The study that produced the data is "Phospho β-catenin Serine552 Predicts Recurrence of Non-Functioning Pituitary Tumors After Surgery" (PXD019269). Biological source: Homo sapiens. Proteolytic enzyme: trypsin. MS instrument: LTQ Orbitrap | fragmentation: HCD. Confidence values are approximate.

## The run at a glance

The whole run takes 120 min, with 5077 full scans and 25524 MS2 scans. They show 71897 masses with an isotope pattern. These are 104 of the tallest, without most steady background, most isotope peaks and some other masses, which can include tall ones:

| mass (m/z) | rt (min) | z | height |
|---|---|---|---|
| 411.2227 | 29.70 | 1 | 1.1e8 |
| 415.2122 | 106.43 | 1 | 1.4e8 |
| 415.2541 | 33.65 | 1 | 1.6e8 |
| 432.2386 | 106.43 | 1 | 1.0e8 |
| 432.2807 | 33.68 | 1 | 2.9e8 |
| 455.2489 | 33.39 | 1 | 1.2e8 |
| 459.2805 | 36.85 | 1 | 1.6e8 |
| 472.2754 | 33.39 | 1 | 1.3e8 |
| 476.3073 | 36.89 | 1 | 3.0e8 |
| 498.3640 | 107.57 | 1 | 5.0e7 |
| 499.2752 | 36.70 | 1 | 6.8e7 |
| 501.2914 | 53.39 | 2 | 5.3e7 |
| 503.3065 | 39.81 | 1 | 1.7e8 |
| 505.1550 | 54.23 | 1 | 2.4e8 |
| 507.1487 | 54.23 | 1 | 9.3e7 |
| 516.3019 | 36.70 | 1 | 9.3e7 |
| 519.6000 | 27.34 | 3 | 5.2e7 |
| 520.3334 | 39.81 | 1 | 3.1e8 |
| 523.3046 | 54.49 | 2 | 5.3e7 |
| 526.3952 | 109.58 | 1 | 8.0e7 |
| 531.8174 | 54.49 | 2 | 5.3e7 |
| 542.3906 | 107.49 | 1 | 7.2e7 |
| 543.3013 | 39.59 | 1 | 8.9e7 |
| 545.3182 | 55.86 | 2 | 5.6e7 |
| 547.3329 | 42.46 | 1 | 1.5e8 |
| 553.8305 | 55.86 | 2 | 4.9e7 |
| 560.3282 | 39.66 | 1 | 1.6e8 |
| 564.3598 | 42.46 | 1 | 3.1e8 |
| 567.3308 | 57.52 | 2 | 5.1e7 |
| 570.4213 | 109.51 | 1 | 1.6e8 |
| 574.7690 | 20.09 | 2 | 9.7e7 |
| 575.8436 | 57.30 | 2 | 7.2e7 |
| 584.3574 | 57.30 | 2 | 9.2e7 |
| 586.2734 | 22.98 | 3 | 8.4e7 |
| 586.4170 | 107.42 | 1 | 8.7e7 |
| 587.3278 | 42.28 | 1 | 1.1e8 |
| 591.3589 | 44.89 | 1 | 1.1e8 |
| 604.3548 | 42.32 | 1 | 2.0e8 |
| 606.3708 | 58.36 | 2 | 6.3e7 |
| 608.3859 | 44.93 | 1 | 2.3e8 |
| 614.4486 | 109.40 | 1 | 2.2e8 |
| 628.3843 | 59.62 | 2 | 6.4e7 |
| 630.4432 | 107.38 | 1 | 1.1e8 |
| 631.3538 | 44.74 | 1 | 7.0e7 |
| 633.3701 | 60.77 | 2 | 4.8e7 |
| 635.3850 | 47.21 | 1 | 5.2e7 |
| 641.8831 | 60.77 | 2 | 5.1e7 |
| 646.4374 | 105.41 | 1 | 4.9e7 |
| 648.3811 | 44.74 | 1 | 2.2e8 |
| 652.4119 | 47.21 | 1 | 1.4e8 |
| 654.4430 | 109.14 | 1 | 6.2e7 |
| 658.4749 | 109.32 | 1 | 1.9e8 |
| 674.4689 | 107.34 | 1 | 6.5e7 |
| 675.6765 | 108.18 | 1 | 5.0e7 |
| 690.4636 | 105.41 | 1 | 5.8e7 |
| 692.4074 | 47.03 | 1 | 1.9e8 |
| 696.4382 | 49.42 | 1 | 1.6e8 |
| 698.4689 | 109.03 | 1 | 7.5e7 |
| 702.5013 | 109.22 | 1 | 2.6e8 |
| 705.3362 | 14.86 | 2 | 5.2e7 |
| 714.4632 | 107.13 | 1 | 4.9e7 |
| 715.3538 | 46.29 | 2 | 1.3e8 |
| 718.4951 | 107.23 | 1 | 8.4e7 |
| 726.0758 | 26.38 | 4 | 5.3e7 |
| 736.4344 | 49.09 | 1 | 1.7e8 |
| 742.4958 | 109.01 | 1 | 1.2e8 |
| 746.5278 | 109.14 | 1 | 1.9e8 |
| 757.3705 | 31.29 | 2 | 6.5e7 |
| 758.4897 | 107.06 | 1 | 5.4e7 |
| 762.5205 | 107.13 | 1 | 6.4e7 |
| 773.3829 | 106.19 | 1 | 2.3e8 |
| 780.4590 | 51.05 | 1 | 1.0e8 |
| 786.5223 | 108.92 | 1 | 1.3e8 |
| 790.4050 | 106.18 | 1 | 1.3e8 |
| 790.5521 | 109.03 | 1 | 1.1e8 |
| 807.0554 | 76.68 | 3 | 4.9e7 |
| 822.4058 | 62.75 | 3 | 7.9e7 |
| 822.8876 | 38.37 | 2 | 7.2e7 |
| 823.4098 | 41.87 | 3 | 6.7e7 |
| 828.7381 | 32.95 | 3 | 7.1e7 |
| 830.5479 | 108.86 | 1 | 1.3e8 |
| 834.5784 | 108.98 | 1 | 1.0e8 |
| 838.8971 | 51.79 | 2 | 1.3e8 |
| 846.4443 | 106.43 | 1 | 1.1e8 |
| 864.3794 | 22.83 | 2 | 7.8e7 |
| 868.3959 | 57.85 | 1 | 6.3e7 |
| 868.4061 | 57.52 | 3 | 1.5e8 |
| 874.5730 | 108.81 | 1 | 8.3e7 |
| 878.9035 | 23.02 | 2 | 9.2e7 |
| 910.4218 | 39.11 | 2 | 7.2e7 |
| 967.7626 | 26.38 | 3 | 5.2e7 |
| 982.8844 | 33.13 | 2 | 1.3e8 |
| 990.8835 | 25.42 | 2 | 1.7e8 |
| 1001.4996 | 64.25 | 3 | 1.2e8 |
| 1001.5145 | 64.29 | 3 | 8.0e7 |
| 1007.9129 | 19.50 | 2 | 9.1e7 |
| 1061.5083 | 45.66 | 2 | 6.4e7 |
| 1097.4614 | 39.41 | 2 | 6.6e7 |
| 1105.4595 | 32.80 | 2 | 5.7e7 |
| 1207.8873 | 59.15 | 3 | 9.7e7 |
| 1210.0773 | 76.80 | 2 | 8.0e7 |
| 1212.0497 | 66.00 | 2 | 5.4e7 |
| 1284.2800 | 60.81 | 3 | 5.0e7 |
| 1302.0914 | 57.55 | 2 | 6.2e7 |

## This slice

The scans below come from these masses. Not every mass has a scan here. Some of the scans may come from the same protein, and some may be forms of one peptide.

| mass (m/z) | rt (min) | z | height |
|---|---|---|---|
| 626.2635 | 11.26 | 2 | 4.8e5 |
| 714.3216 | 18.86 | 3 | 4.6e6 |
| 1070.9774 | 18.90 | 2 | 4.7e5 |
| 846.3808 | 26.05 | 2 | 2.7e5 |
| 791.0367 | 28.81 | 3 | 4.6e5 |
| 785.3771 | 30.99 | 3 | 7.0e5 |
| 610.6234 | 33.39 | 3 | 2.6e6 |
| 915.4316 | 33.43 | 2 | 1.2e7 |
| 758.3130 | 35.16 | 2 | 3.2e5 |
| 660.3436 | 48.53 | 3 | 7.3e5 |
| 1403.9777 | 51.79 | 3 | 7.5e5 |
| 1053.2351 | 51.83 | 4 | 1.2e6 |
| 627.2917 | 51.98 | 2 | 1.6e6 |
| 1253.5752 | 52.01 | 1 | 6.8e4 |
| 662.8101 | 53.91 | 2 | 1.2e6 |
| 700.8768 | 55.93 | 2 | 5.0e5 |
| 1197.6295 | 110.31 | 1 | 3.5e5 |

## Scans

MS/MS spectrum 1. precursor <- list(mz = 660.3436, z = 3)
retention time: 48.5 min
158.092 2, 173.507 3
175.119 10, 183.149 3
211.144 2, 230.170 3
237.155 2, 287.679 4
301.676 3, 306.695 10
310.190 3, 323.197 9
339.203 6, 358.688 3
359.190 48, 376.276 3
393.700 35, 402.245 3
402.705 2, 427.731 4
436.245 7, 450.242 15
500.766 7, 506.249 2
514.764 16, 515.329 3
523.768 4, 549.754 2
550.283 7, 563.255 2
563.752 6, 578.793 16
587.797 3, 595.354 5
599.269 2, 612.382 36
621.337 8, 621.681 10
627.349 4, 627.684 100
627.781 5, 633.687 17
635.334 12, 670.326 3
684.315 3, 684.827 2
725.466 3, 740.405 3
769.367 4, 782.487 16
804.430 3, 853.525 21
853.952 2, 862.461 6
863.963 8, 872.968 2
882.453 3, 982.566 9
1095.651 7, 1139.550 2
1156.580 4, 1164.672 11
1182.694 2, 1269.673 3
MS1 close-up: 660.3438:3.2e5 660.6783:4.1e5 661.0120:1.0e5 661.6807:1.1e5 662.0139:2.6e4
Candidate: (+229.16)-SREDS(+79.97)LEAGLPLQVR (confidence 0.99)
Protein: Chromogranin-A (CHGA, P10645)
Peaks accounted for:
158.092: y1-17
175.119: y1
183.149: int(LP-28)
211.144: int(LP)
230.170: whole tag
237.155: b2^2
301.676: b3^2
306.695: y5^2
339.203: int(PLQ)
359.190: b4^2
393.700: b5-98^2
402.245: y3
450.242: b6-98^2
514.764: b7-98^2
515.329: y4
550.283: b8-98^2
563.752: b7^2
578.793: b9-98^2
595.354: y5-17
599.269: b8^2
612.382: y5
627.684: p-98^3
627.781: b9^2
635.334: b10-98^2
725.466: y6
740.405: b12-98^2
782.487: y7
804.430: b13-98^2
853.525: y8
982.566: y9
1095.651: y10
1156.580: b9-98
1164.672: y11-98
1269.673: b10-98

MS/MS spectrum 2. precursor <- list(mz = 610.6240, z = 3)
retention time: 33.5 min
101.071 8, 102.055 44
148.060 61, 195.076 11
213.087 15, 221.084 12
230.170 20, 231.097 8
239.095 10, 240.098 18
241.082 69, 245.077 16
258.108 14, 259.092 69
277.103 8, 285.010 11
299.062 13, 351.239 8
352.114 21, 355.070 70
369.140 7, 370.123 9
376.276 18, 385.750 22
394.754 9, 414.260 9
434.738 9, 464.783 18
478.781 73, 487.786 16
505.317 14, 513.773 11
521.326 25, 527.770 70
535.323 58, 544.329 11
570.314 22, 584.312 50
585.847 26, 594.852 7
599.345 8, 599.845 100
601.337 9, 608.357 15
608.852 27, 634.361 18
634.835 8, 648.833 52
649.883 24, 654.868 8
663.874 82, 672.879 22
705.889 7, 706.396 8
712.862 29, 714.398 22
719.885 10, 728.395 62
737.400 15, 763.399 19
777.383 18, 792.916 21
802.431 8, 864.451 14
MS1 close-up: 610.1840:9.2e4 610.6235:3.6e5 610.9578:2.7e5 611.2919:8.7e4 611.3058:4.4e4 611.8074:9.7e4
Candidate: (+229.16)-GGK(+229.16)S(+79.97)GELEQEEE (confidence 0.99)
Protein: Chromogranin-A (CHGA, P10645)
Peaks accounted for:
101.071: Q immonium
102.055: E immonium
148.060: y1
230.170: whole tag
240.098: int(EQ-18)
258.108: int(EQ)
259.092: y2-18
277.103: y2
351.239: b3^2
385.750: b4-98^2
414.260: b5-98^2
434.738: b4^2
478.781: b6-98^2
527.770: b6^2
535.323: b7-98^2
584.312: b7^2
599.845: b8-98^2
648.833: b8^2
663.874: b9-98^2
712.862: b9^2
728.395: b10-98^2
777.383: b10^2
792.916: b11-98^2

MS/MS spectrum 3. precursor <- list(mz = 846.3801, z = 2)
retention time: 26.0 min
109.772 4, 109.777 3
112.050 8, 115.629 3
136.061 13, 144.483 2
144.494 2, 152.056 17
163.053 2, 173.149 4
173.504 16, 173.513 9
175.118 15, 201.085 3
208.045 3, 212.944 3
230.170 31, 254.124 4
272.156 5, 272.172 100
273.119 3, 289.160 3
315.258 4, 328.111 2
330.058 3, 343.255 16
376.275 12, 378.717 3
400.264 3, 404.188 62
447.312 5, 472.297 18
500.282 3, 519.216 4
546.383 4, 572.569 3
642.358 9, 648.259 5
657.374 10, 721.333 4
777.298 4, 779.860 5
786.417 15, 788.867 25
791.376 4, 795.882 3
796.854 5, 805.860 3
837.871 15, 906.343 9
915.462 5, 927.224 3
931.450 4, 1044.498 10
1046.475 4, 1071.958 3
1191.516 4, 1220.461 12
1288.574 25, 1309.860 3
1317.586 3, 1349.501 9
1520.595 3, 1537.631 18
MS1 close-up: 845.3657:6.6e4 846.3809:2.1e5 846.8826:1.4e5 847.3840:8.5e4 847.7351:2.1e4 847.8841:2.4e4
Candidate: (+229.16)-LEGQEEEEDNRD (confidence 0.99)
Protein: Chromogranin-A (CHGA, P10645)
Peaks accounted for:
230.170: whole tag
273.119: y2-17
315.258: a1
343.255: b1
404.188: y3
472.297: b2
519.216: y4
648.259: y5
657.374: b4
777.298: y6
779.860: b11^2
786.417: b5
837.871: p-17^2
906.343: y7
915.462: b6
1044.498: b7
1220.461: y10
1288.574: b9
1349.501: y11

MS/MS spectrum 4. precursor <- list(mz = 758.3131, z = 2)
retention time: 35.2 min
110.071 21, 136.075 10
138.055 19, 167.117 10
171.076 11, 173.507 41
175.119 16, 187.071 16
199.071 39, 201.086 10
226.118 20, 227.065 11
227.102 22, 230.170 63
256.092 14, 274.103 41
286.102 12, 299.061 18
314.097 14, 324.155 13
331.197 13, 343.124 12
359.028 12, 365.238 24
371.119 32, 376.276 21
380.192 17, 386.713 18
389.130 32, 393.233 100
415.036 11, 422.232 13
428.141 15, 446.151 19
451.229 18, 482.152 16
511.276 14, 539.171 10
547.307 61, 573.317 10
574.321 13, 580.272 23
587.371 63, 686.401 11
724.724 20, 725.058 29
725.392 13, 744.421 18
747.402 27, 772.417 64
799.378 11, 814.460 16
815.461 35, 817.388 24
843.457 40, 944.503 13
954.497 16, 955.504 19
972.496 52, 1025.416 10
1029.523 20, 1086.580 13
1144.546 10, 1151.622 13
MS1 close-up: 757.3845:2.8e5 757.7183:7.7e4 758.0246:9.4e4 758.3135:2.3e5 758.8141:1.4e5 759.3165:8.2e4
Candidate: (+229.16)-YPGPQAEGDS(+79.97)EG (confidence 0.99)
Protein: Chromogranin-A (CHGA, P10645)
Peaks accounted for:
136.075: Y immonium
187.071: y2-18
230.170: whole tag
274.103: y3-98
365.238: a1
380.192: int(PGPQ)
389.130: y4-98
393.233: b1
446.151: y5-98
451.229: int(PGPQA)
547.307: b3
580.272: int(PGPQAE)
744.421: a5
772.417: b5
815.461: a6
843.457: b6
944.503: a7
972.496: b7
1025.416: y11-98
1029.523: b8
1144.546: b9

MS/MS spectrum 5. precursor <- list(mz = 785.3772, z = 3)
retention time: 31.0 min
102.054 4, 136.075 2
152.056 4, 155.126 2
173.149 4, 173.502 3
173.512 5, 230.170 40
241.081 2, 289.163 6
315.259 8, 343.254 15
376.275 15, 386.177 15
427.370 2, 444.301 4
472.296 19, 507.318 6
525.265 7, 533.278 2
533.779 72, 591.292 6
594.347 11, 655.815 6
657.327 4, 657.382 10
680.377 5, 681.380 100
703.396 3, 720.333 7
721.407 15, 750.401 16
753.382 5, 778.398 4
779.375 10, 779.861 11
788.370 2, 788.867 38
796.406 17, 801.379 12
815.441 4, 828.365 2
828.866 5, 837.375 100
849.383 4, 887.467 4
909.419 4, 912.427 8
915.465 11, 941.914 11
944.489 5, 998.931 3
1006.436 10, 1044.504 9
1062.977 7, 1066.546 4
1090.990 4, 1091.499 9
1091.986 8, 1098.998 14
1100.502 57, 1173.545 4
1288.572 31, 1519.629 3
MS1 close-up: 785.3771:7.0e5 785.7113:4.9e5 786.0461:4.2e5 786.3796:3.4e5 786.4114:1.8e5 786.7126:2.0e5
Relative to scan 3, the neutral mass is about 662.36 Da heavier. The peaks in common include that scan's b1, b2, b4, b6, b7, b9 and b11^2. Moved by the same mass: that scan's y3 to 1066.546 (y7 here).
Candidate: (+229.16)-LEGQEEEEDNRDSSMK(+229.16) (confidence 0.99)
Protein: Chromogranin-A (CHGA, P10645)
Peaks accounted for:
102.054: E immonium
230.170: whole tag
289.163: y3-17^2
315.259: a1
343.254: b1
376.275: y1
386.177: int(DNR)
444.301: a2
472.296: b2
507.318: y2
525.265: y7-17^2
533.779: y7^2
591.292: y8^2
594.347: y3
655.815: y9^2
657.382: b4
681.380: y4
720.333: y10^2
778.398: y5-18
779.375: p-18^3
779.861: b11^2
796.406: y5
828.365: b12-18^2
828.866: b12-17^2
837.375: b12^2
849.383: y12^2
887.467: a6
915.465: b6
941.914: y14^2
1006.436: y15^2
1044.504: b7
1066.546: y7
1173.545: b8
1288.572: b9

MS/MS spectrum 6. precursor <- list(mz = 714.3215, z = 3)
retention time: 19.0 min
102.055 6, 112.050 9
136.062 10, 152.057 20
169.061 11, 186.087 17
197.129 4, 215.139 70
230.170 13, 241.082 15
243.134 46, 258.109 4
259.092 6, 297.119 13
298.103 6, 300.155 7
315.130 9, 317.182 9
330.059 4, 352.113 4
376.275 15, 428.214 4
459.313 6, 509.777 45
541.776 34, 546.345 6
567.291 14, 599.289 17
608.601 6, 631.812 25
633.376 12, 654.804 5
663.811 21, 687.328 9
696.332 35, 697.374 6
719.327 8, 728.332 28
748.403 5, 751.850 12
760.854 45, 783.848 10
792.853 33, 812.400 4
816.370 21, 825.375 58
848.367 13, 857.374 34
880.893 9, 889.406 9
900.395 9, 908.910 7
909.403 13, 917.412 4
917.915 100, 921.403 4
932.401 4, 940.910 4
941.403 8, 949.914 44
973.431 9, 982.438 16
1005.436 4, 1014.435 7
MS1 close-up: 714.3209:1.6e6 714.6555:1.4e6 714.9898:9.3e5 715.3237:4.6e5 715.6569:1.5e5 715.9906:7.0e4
Candidate: LEGQEEEEDNRDSSM(+15.99)K(+229.16) (confidence 0.99)
Protein: Chromogranin-A (CHGA, P10645)
Peaks accounted for:
102.055: E immonium
186.087: int(GQ)
215.139: a2
230.170: whole tag
241.082: int(EE-18)
243.134: b2
258.109: int(QE)
259.092: int(EE)
297.119: int(EGQ-18)
300.155: b3
315.130: int(EGQ)
376.275: y1
428.214: b4
459.313: y2-64
509.777: y7-64^2
541.776: y7^2
546.345: y3-64
567.291: y8-64^2
599.289: y8^2
631.812: y9-64^2
633.376: y4-64
654.804: y9-18^2
663.811: y9^2
696.332: y10-64^2
697.374: y4
719.327: y10-18^2
728.332: y10^2
748.403: y5-64
760.854: y11-64^2
783.848: y11-18^2
792.853: y11^2
812.400: y5
825.375: y12-64^2
848.367: y12-18^2
857.374: y12^2
889.406: y13-64^2
917.915: y14-64^2
921.403: y13^2
940.910: y14-18^2
941.403: y14-17^2
949.914: y14^2
982.438: y15-64^2
1005.436: y15-18^2
1014.435: y15^2

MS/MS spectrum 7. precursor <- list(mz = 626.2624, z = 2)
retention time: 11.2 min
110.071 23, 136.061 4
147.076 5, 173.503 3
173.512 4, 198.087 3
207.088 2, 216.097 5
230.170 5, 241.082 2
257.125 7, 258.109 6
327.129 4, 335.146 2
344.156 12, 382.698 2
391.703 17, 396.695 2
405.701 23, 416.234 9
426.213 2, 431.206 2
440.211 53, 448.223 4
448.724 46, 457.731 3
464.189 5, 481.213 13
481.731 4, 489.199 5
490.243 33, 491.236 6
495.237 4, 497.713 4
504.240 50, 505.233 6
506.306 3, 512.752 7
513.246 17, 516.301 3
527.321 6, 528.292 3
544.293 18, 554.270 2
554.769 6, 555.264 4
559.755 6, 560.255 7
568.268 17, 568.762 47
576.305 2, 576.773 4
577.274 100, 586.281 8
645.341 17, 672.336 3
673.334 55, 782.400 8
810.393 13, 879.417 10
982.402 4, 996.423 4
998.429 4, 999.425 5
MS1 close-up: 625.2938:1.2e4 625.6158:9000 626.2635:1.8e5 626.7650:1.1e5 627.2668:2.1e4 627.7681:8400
Candidate: (+229.16)-GEQEHS(+79.97)QQ (confidence 0.99)
Protein: Chromogranin-A (CHGA, P10645)
Peaks accounted for:
110.071: H immonium
147.076: y1
230.170: whole tag
257.125: y2-18
258.109: y2-17
344.156: y3-98
396.695: b5-18^2
405.701: b5^2
416.234: b2
440.211: b6-98^2
481.213: y4-98
489.199: b6^2
504.240: b7-98^2
516.301: a3
544.293: b3
577.274: p-98^2
645.341: a4
673.334: b4
782.400: a5
810.393: b5
879.417: b6-98

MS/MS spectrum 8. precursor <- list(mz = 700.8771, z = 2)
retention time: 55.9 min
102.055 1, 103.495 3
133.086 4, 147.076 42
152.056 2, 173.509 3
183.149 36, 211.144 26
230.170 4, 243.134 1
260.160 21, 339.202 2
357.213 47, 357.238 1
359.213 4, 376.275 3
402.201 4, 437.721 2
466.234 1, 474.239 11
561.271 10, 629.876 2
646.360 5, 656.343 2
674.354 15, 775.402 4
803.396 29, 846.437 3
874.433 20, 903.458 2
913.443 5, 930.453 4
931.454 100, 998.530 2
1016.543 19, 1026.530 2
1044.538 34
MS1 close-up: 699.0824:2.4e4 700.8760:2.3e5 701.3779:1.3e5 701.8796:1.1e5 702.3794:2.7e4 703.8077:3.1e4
Candidate: (+229.16)-EDSLEAGLPLQ (confidence 0.99)
Protein: Chromogranin-A (CHGA, P10645)
Peaks accounted for:
102.055: E immonium
147.076: y1
183.149: int(LP-28)
211.144: int(LP)
230.170: whole tag
243.134: y2-17
260.160: y2
339.202: y3-18
357.213: y3
359.213: b1
474.239: b2
561.271: b3
646.360: a4
656.343: b4-18
674.354: b4
775.402: a5
803.396: b5
846.437: a6
874.433: b6
903.458: a7
913.443: b7-18
931.454: b7
1016.543: a8
1026.530: b8-18
1044.538: b8

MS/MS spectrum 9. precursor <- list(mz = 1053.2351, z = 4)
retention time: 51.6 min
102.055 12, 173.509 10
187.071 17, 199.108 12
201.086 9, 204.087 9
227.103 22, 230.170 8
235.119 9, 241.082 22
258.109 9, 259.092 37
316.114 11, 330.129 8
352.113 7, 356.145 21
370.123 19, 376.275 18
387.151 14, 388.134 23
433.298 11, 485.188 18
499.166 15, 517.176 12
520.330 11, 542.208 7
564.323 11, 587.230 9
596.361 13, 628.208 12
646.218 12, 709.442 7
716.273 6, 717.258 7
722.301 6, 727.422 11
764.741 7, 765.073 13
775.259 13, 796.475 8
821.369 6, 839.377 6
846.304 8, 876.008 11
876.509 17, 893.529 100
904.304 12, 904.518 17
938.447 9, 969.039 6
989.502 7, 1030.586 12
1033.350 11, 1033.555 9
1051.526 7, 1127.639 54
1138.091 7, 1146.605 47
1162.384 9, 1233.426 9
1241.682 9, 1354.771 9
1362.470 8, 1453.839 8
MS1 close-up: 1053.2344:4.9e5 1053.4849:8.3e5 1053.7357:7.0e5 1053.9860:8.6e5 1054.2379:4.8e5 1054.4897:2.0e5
Candidate: EEEEEEEEEAEAGEEAVPEEEGPTVVLNPHPSLGYK(+229.16) (confidence 0.99)
Protein: Chromogranin-A (CHGA, P10645)
Peaks accounted for:
102.055: a1
187.071: int(GE)
199.108: int(PT)
201.086: int(EA)
227.103: int(PE)
230.170: whole tag
235.119: int(PH)
241.082: b2-18
258.109: int(EAG)
259.092: b2
316.114: int(GEE)
330.129: int(EEA)
356.145: int(PEE)
370.123: b3-18
376.275: y1
387.151: int(EAGE)
388.134: b3
485.188: int(PEEE)
499.166: b4-18
517.176: b4
542.208: int(PEEEG)
564.323: y8^2
596.361: y3
628.208: b5-18
646.218: b5
709.442: y4
727.422: y11^2
764.741: y19^3
765.073: y19^3+i
775.259: b6
796.475: y5
876.008: y14^2
876.509: y6-17
893.529: y6
904.304: b7
904.518: y15^2
969.039: y16^2
1030.586: y7
1033.350: b8
1033.555: y17^2
1127.639: y8
1138.091: y19-17^2
1146.605: y19^2
1162.384: b9
1233.426: b10
1241.682: y9
1354.771: y10
1362.470: b11
1453.839: y11

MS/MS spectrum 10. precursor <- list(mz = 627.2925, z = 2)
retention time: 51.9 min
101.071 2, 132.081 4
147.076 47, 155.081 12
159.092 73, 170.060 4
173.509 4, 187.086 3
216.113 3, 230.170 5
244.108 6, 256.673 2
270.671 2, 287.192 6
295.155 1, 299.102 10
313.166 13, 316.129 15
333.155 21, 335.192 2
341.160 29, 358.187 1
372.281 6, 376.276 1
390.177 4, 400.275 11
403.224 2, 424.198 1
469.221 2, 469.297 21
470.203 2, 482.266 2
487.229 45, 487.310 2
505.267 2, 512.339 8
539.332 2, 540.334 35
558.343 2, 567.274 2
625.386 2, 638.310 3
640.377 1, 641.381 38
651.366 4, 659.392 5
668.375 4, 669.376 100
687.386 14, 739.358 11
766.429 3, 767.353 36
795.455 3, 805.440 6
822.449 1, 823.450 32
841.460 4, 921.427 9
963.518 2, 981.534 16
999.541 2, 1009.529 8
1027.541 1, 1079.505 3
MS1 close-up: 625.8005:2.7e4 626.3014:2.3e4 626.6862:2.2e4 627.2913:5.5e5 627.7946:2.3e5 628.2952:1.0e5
Candidate: (+229.16)-GLS(+79.97)AEPGWQ (confidence 0.99)
Protein: Chromogranin-A (CHGA, P10645)
Peaks accounted for:
101.071: Q immonium
147.076: y1
155.081: int(PG)
159.092: W immonium
216.113: int(GW-28)
230.170: whole tag
244.108: int(GW)
287.192: b1
316.129: y2-17
333.155: y2
341.160: int(PGW)
372.281: a2
390.177: y3
400.275: b2
469.221: y4-18
469.297: b3-98
470.203: y4-17
487.229: y4
540.334: b4-98
567.274: b3
638.310: b4
669.376: b5-98
739.358: a5
766.429: b6-98
767.353: b5
823.450: b7-98
921.427: b7
1009.529: b8-98

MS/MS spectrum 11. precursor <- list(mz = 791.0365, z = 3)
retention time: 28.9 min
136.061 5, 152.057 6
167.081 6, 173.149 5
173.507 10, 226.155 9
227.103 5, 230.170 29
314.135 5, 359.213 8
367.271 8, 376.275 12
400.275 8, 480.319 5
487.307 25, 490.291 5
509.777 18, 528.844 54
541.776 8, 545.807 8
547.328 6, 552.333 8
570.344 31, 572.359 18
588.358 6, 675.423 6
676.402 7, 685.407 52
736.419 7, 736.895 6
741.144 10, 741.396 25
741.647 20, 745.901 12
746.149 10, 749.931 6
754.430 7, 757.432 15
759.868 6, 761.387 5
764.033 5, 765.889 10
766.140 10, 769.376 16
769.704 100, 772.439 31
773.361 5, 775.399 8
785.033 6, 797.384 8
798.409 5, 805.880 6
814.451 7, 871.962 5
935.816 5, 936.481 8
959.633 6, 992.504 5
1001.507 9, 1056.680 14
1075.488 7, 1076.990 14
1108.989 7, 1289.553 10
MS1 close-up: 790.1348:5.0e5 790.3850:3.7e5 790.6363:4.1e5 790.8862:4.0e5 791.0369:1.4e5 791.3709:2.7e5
Candidate: no reliable match

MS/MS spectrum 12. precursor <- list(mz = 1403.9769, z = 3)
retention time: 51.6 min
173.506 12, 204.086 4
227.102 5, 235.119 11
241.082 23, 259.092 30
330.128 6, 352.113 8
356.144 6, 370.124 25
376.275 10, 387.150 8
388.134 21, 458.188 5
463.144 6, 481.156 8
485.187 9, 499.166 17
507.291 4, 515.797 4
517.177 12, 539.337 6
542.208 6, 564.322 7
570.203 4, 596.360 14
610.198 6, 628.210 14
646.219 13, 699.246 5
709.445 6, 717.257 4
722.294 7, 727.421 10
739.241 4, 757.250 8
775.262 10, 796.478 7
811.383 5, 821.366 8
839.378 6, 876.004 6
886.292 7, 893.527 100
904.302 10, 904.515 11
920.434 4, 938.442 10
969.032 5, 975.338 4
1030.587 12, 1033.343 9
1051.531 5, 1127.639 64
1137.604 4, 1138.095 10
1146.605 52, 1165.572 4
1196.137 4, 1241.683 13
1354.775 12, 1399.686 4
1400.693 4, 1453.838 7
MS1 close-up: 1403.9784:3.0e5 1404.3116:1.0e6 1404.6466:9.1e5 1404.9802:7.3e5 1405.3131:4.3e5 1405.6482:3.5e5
Same neutral mass as scan 9, in a different charge state and at about the same time. Shared peaks include scan 9's y9, y10, y11, y11^2, y14^2, y15^2, y16^2 and y19^2.
Candidate: EEEEEEEEEAEAGEEAVPEEEGPTVVLNPHPSLGYK(+229.16) (confidence 0.99)
Protein: Chromogranin-A (CHGA, P10645)
Peaks accounted for:
227.102: int(PE)
235.119: int(PH)
241.082: b2-18
259.092: b2
330.128: int(EEA)
356.144: int(PEE)
370.124: b3-18
376.275: y1
387.150: int(EAGE)
388.134: b3
485.187: int(PEEE)
499.166: b4-18
515.797: y7^2
517.177: b4
539.337: y2
542.208: int(PEEEG)
564.322: y8^2
596.360: y3
628.210: b5-18
646.219: b5
709.445: y4
727.421: y11^2
757.250: b6-18
775.262: b6
796.478: y5
876.004: y14^2
886.292: b7-18
893.527: y6
904.302: b7
904.515: y15^2
969.032: y16^2
1030.587: y7
1033.343: b8
1127.639: y8
1137.604: y19-18^2
1138.095: y19-17^2
1146.605: y19^2
1196.137: y20^2
1241.683: y9
1354.775: y10
1453.838: y11

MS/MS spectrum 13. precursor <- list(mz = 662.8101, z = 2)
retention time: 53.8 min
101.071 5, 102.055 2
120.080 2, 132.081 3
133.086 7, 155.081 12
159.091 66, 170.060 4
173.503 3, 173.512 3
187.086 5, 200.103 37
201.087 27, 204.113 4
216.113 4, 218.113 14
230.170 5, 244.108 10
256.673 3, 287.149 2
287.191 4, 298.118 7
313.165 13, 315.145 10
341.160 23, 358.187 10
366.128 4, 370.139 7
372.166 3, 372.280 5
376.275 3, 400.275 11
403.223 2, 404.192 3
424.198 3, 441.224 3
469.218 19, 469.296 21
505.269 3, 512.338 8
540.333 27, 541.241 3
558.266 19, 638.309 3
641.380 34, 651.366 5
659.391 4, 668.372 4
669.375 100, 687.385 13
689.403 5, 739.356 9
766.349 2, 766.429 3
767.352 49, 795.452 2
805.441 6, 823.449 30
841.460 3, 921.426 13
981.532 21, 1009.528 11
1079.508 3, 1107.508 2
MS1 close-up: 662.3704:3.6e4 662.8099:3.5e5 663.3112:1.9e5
Against scan 10, this peptide measures about 71.04 Da heavier. Shared peaks include that scan's b1, b2, b4, b5 and b7. Shifted by that mass: that scan's y1 to 218.113 (y2 here), y2 to 404.192 (y3 here), y4 to 558.266 (y5 here).
Candidate: (+229.16)-GLS(+79.97)AEPGWQA (confidence 0.99)
Protein: Chromogranin-A (CHGA, P10645)
Peaks accounted for:
101.071: Q immonium
102.055: E immonium
155.081: int(PG)
159.091: W immonium
200.103: y2-18
201.087: y2-17
216.113: int(GW-28)
218.113: y2
230.170: whole tag
244.108: int(GW)
287.149: int(WQ-28)
287.191: b1
315.145: int(WQ)
341.160: int(PGW)
372.166: int(GWQ)
372.280: a2
400.275: b2
404.192: y3
469.218: int(PGWQ)
469.296: b3-98
540.333: b4-98
541.241: y5-17
558.266: y5
638.309: b4
669.375: b5-98
739.356: a5
766.429: b6-98
767.352: b5
823.449: b7-98
921.426: b7
1009.528: b8-98
1079.508: a8
1107.508: b8

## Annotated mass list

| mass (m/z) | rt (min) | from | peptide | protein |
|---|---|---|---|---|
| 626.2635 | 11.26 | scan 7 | (+229.16)-GEQEHS(+79.97)QQ | CHGA |
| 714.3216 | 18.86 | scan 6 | LEGQEEEEDNRDSSM(+15.99)K(+229.16) | CHGA |
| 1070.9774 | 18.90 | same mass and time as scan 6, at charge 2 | LEGQEEEEDNRDSSM(+15.99)K(+229.16) | CHGA |
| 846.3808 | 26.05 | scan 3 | (+229.16)-LEGQEEEEDNRD | CHGA |
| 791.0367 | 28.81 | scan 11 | unlabelled | - |
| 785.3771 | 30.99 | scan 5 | (+229.16)-LEGQEEEEDNRDSSMK(+229.16) | CHGA |
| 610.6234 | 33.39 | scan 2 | (+229.16)-GGK(+229.16)S(+79.97)GELEQEEE | CHGA |
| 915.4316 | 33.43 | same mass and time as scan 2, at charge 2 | (+229.16)-GGK(+229.16)S(+79.97)GELEQEEE | CHGA |
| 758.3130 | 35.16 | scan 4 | (+229.16)-YPGPQAEGDS(+79.97)EG | CHGA |
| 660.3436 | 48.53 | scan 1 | (+229.16)-SREDS(+79.97)LEAGLPLQVR | CHGA |
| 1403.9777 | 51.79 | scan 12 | EEEEEEEEEAEAGEEAVPEEEGPTVVLNPHPSLGYK(+229.16) | CHGA |
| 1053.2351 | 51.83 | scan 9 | EEEEEEEEEAEAGEEAVPEEEGPTVVLNPHPSLGYK(+229.16) | CHGA |
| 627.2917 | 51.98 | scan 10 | (+229.16)-GLS(+79.97)AEPGWQ | CHGA |
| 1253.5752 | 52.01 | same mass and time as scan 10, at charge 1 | (+229.16)-GLS(+79.97)AEPGWQ | CHGA |
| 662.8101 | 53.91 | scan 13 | (+229.16)-GLS(+79.97)AEPGWQA | CHGA |
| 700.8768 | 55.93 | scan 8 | (+229.16)-EDSLEAGLPLQ | CHGA |
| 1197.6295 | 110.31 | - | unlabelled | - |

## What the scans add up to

- Scans 1, 2, 3, 4, 5, 6, 7, 8, 9, 10, 12 and 13: 10 peptides of Chromogranin-A (CHGA, P10645). These scans cover residues 194-205, 216-225, 228-263, 295-302, 319-330, 358-373 and 398-412 of its 457 residues.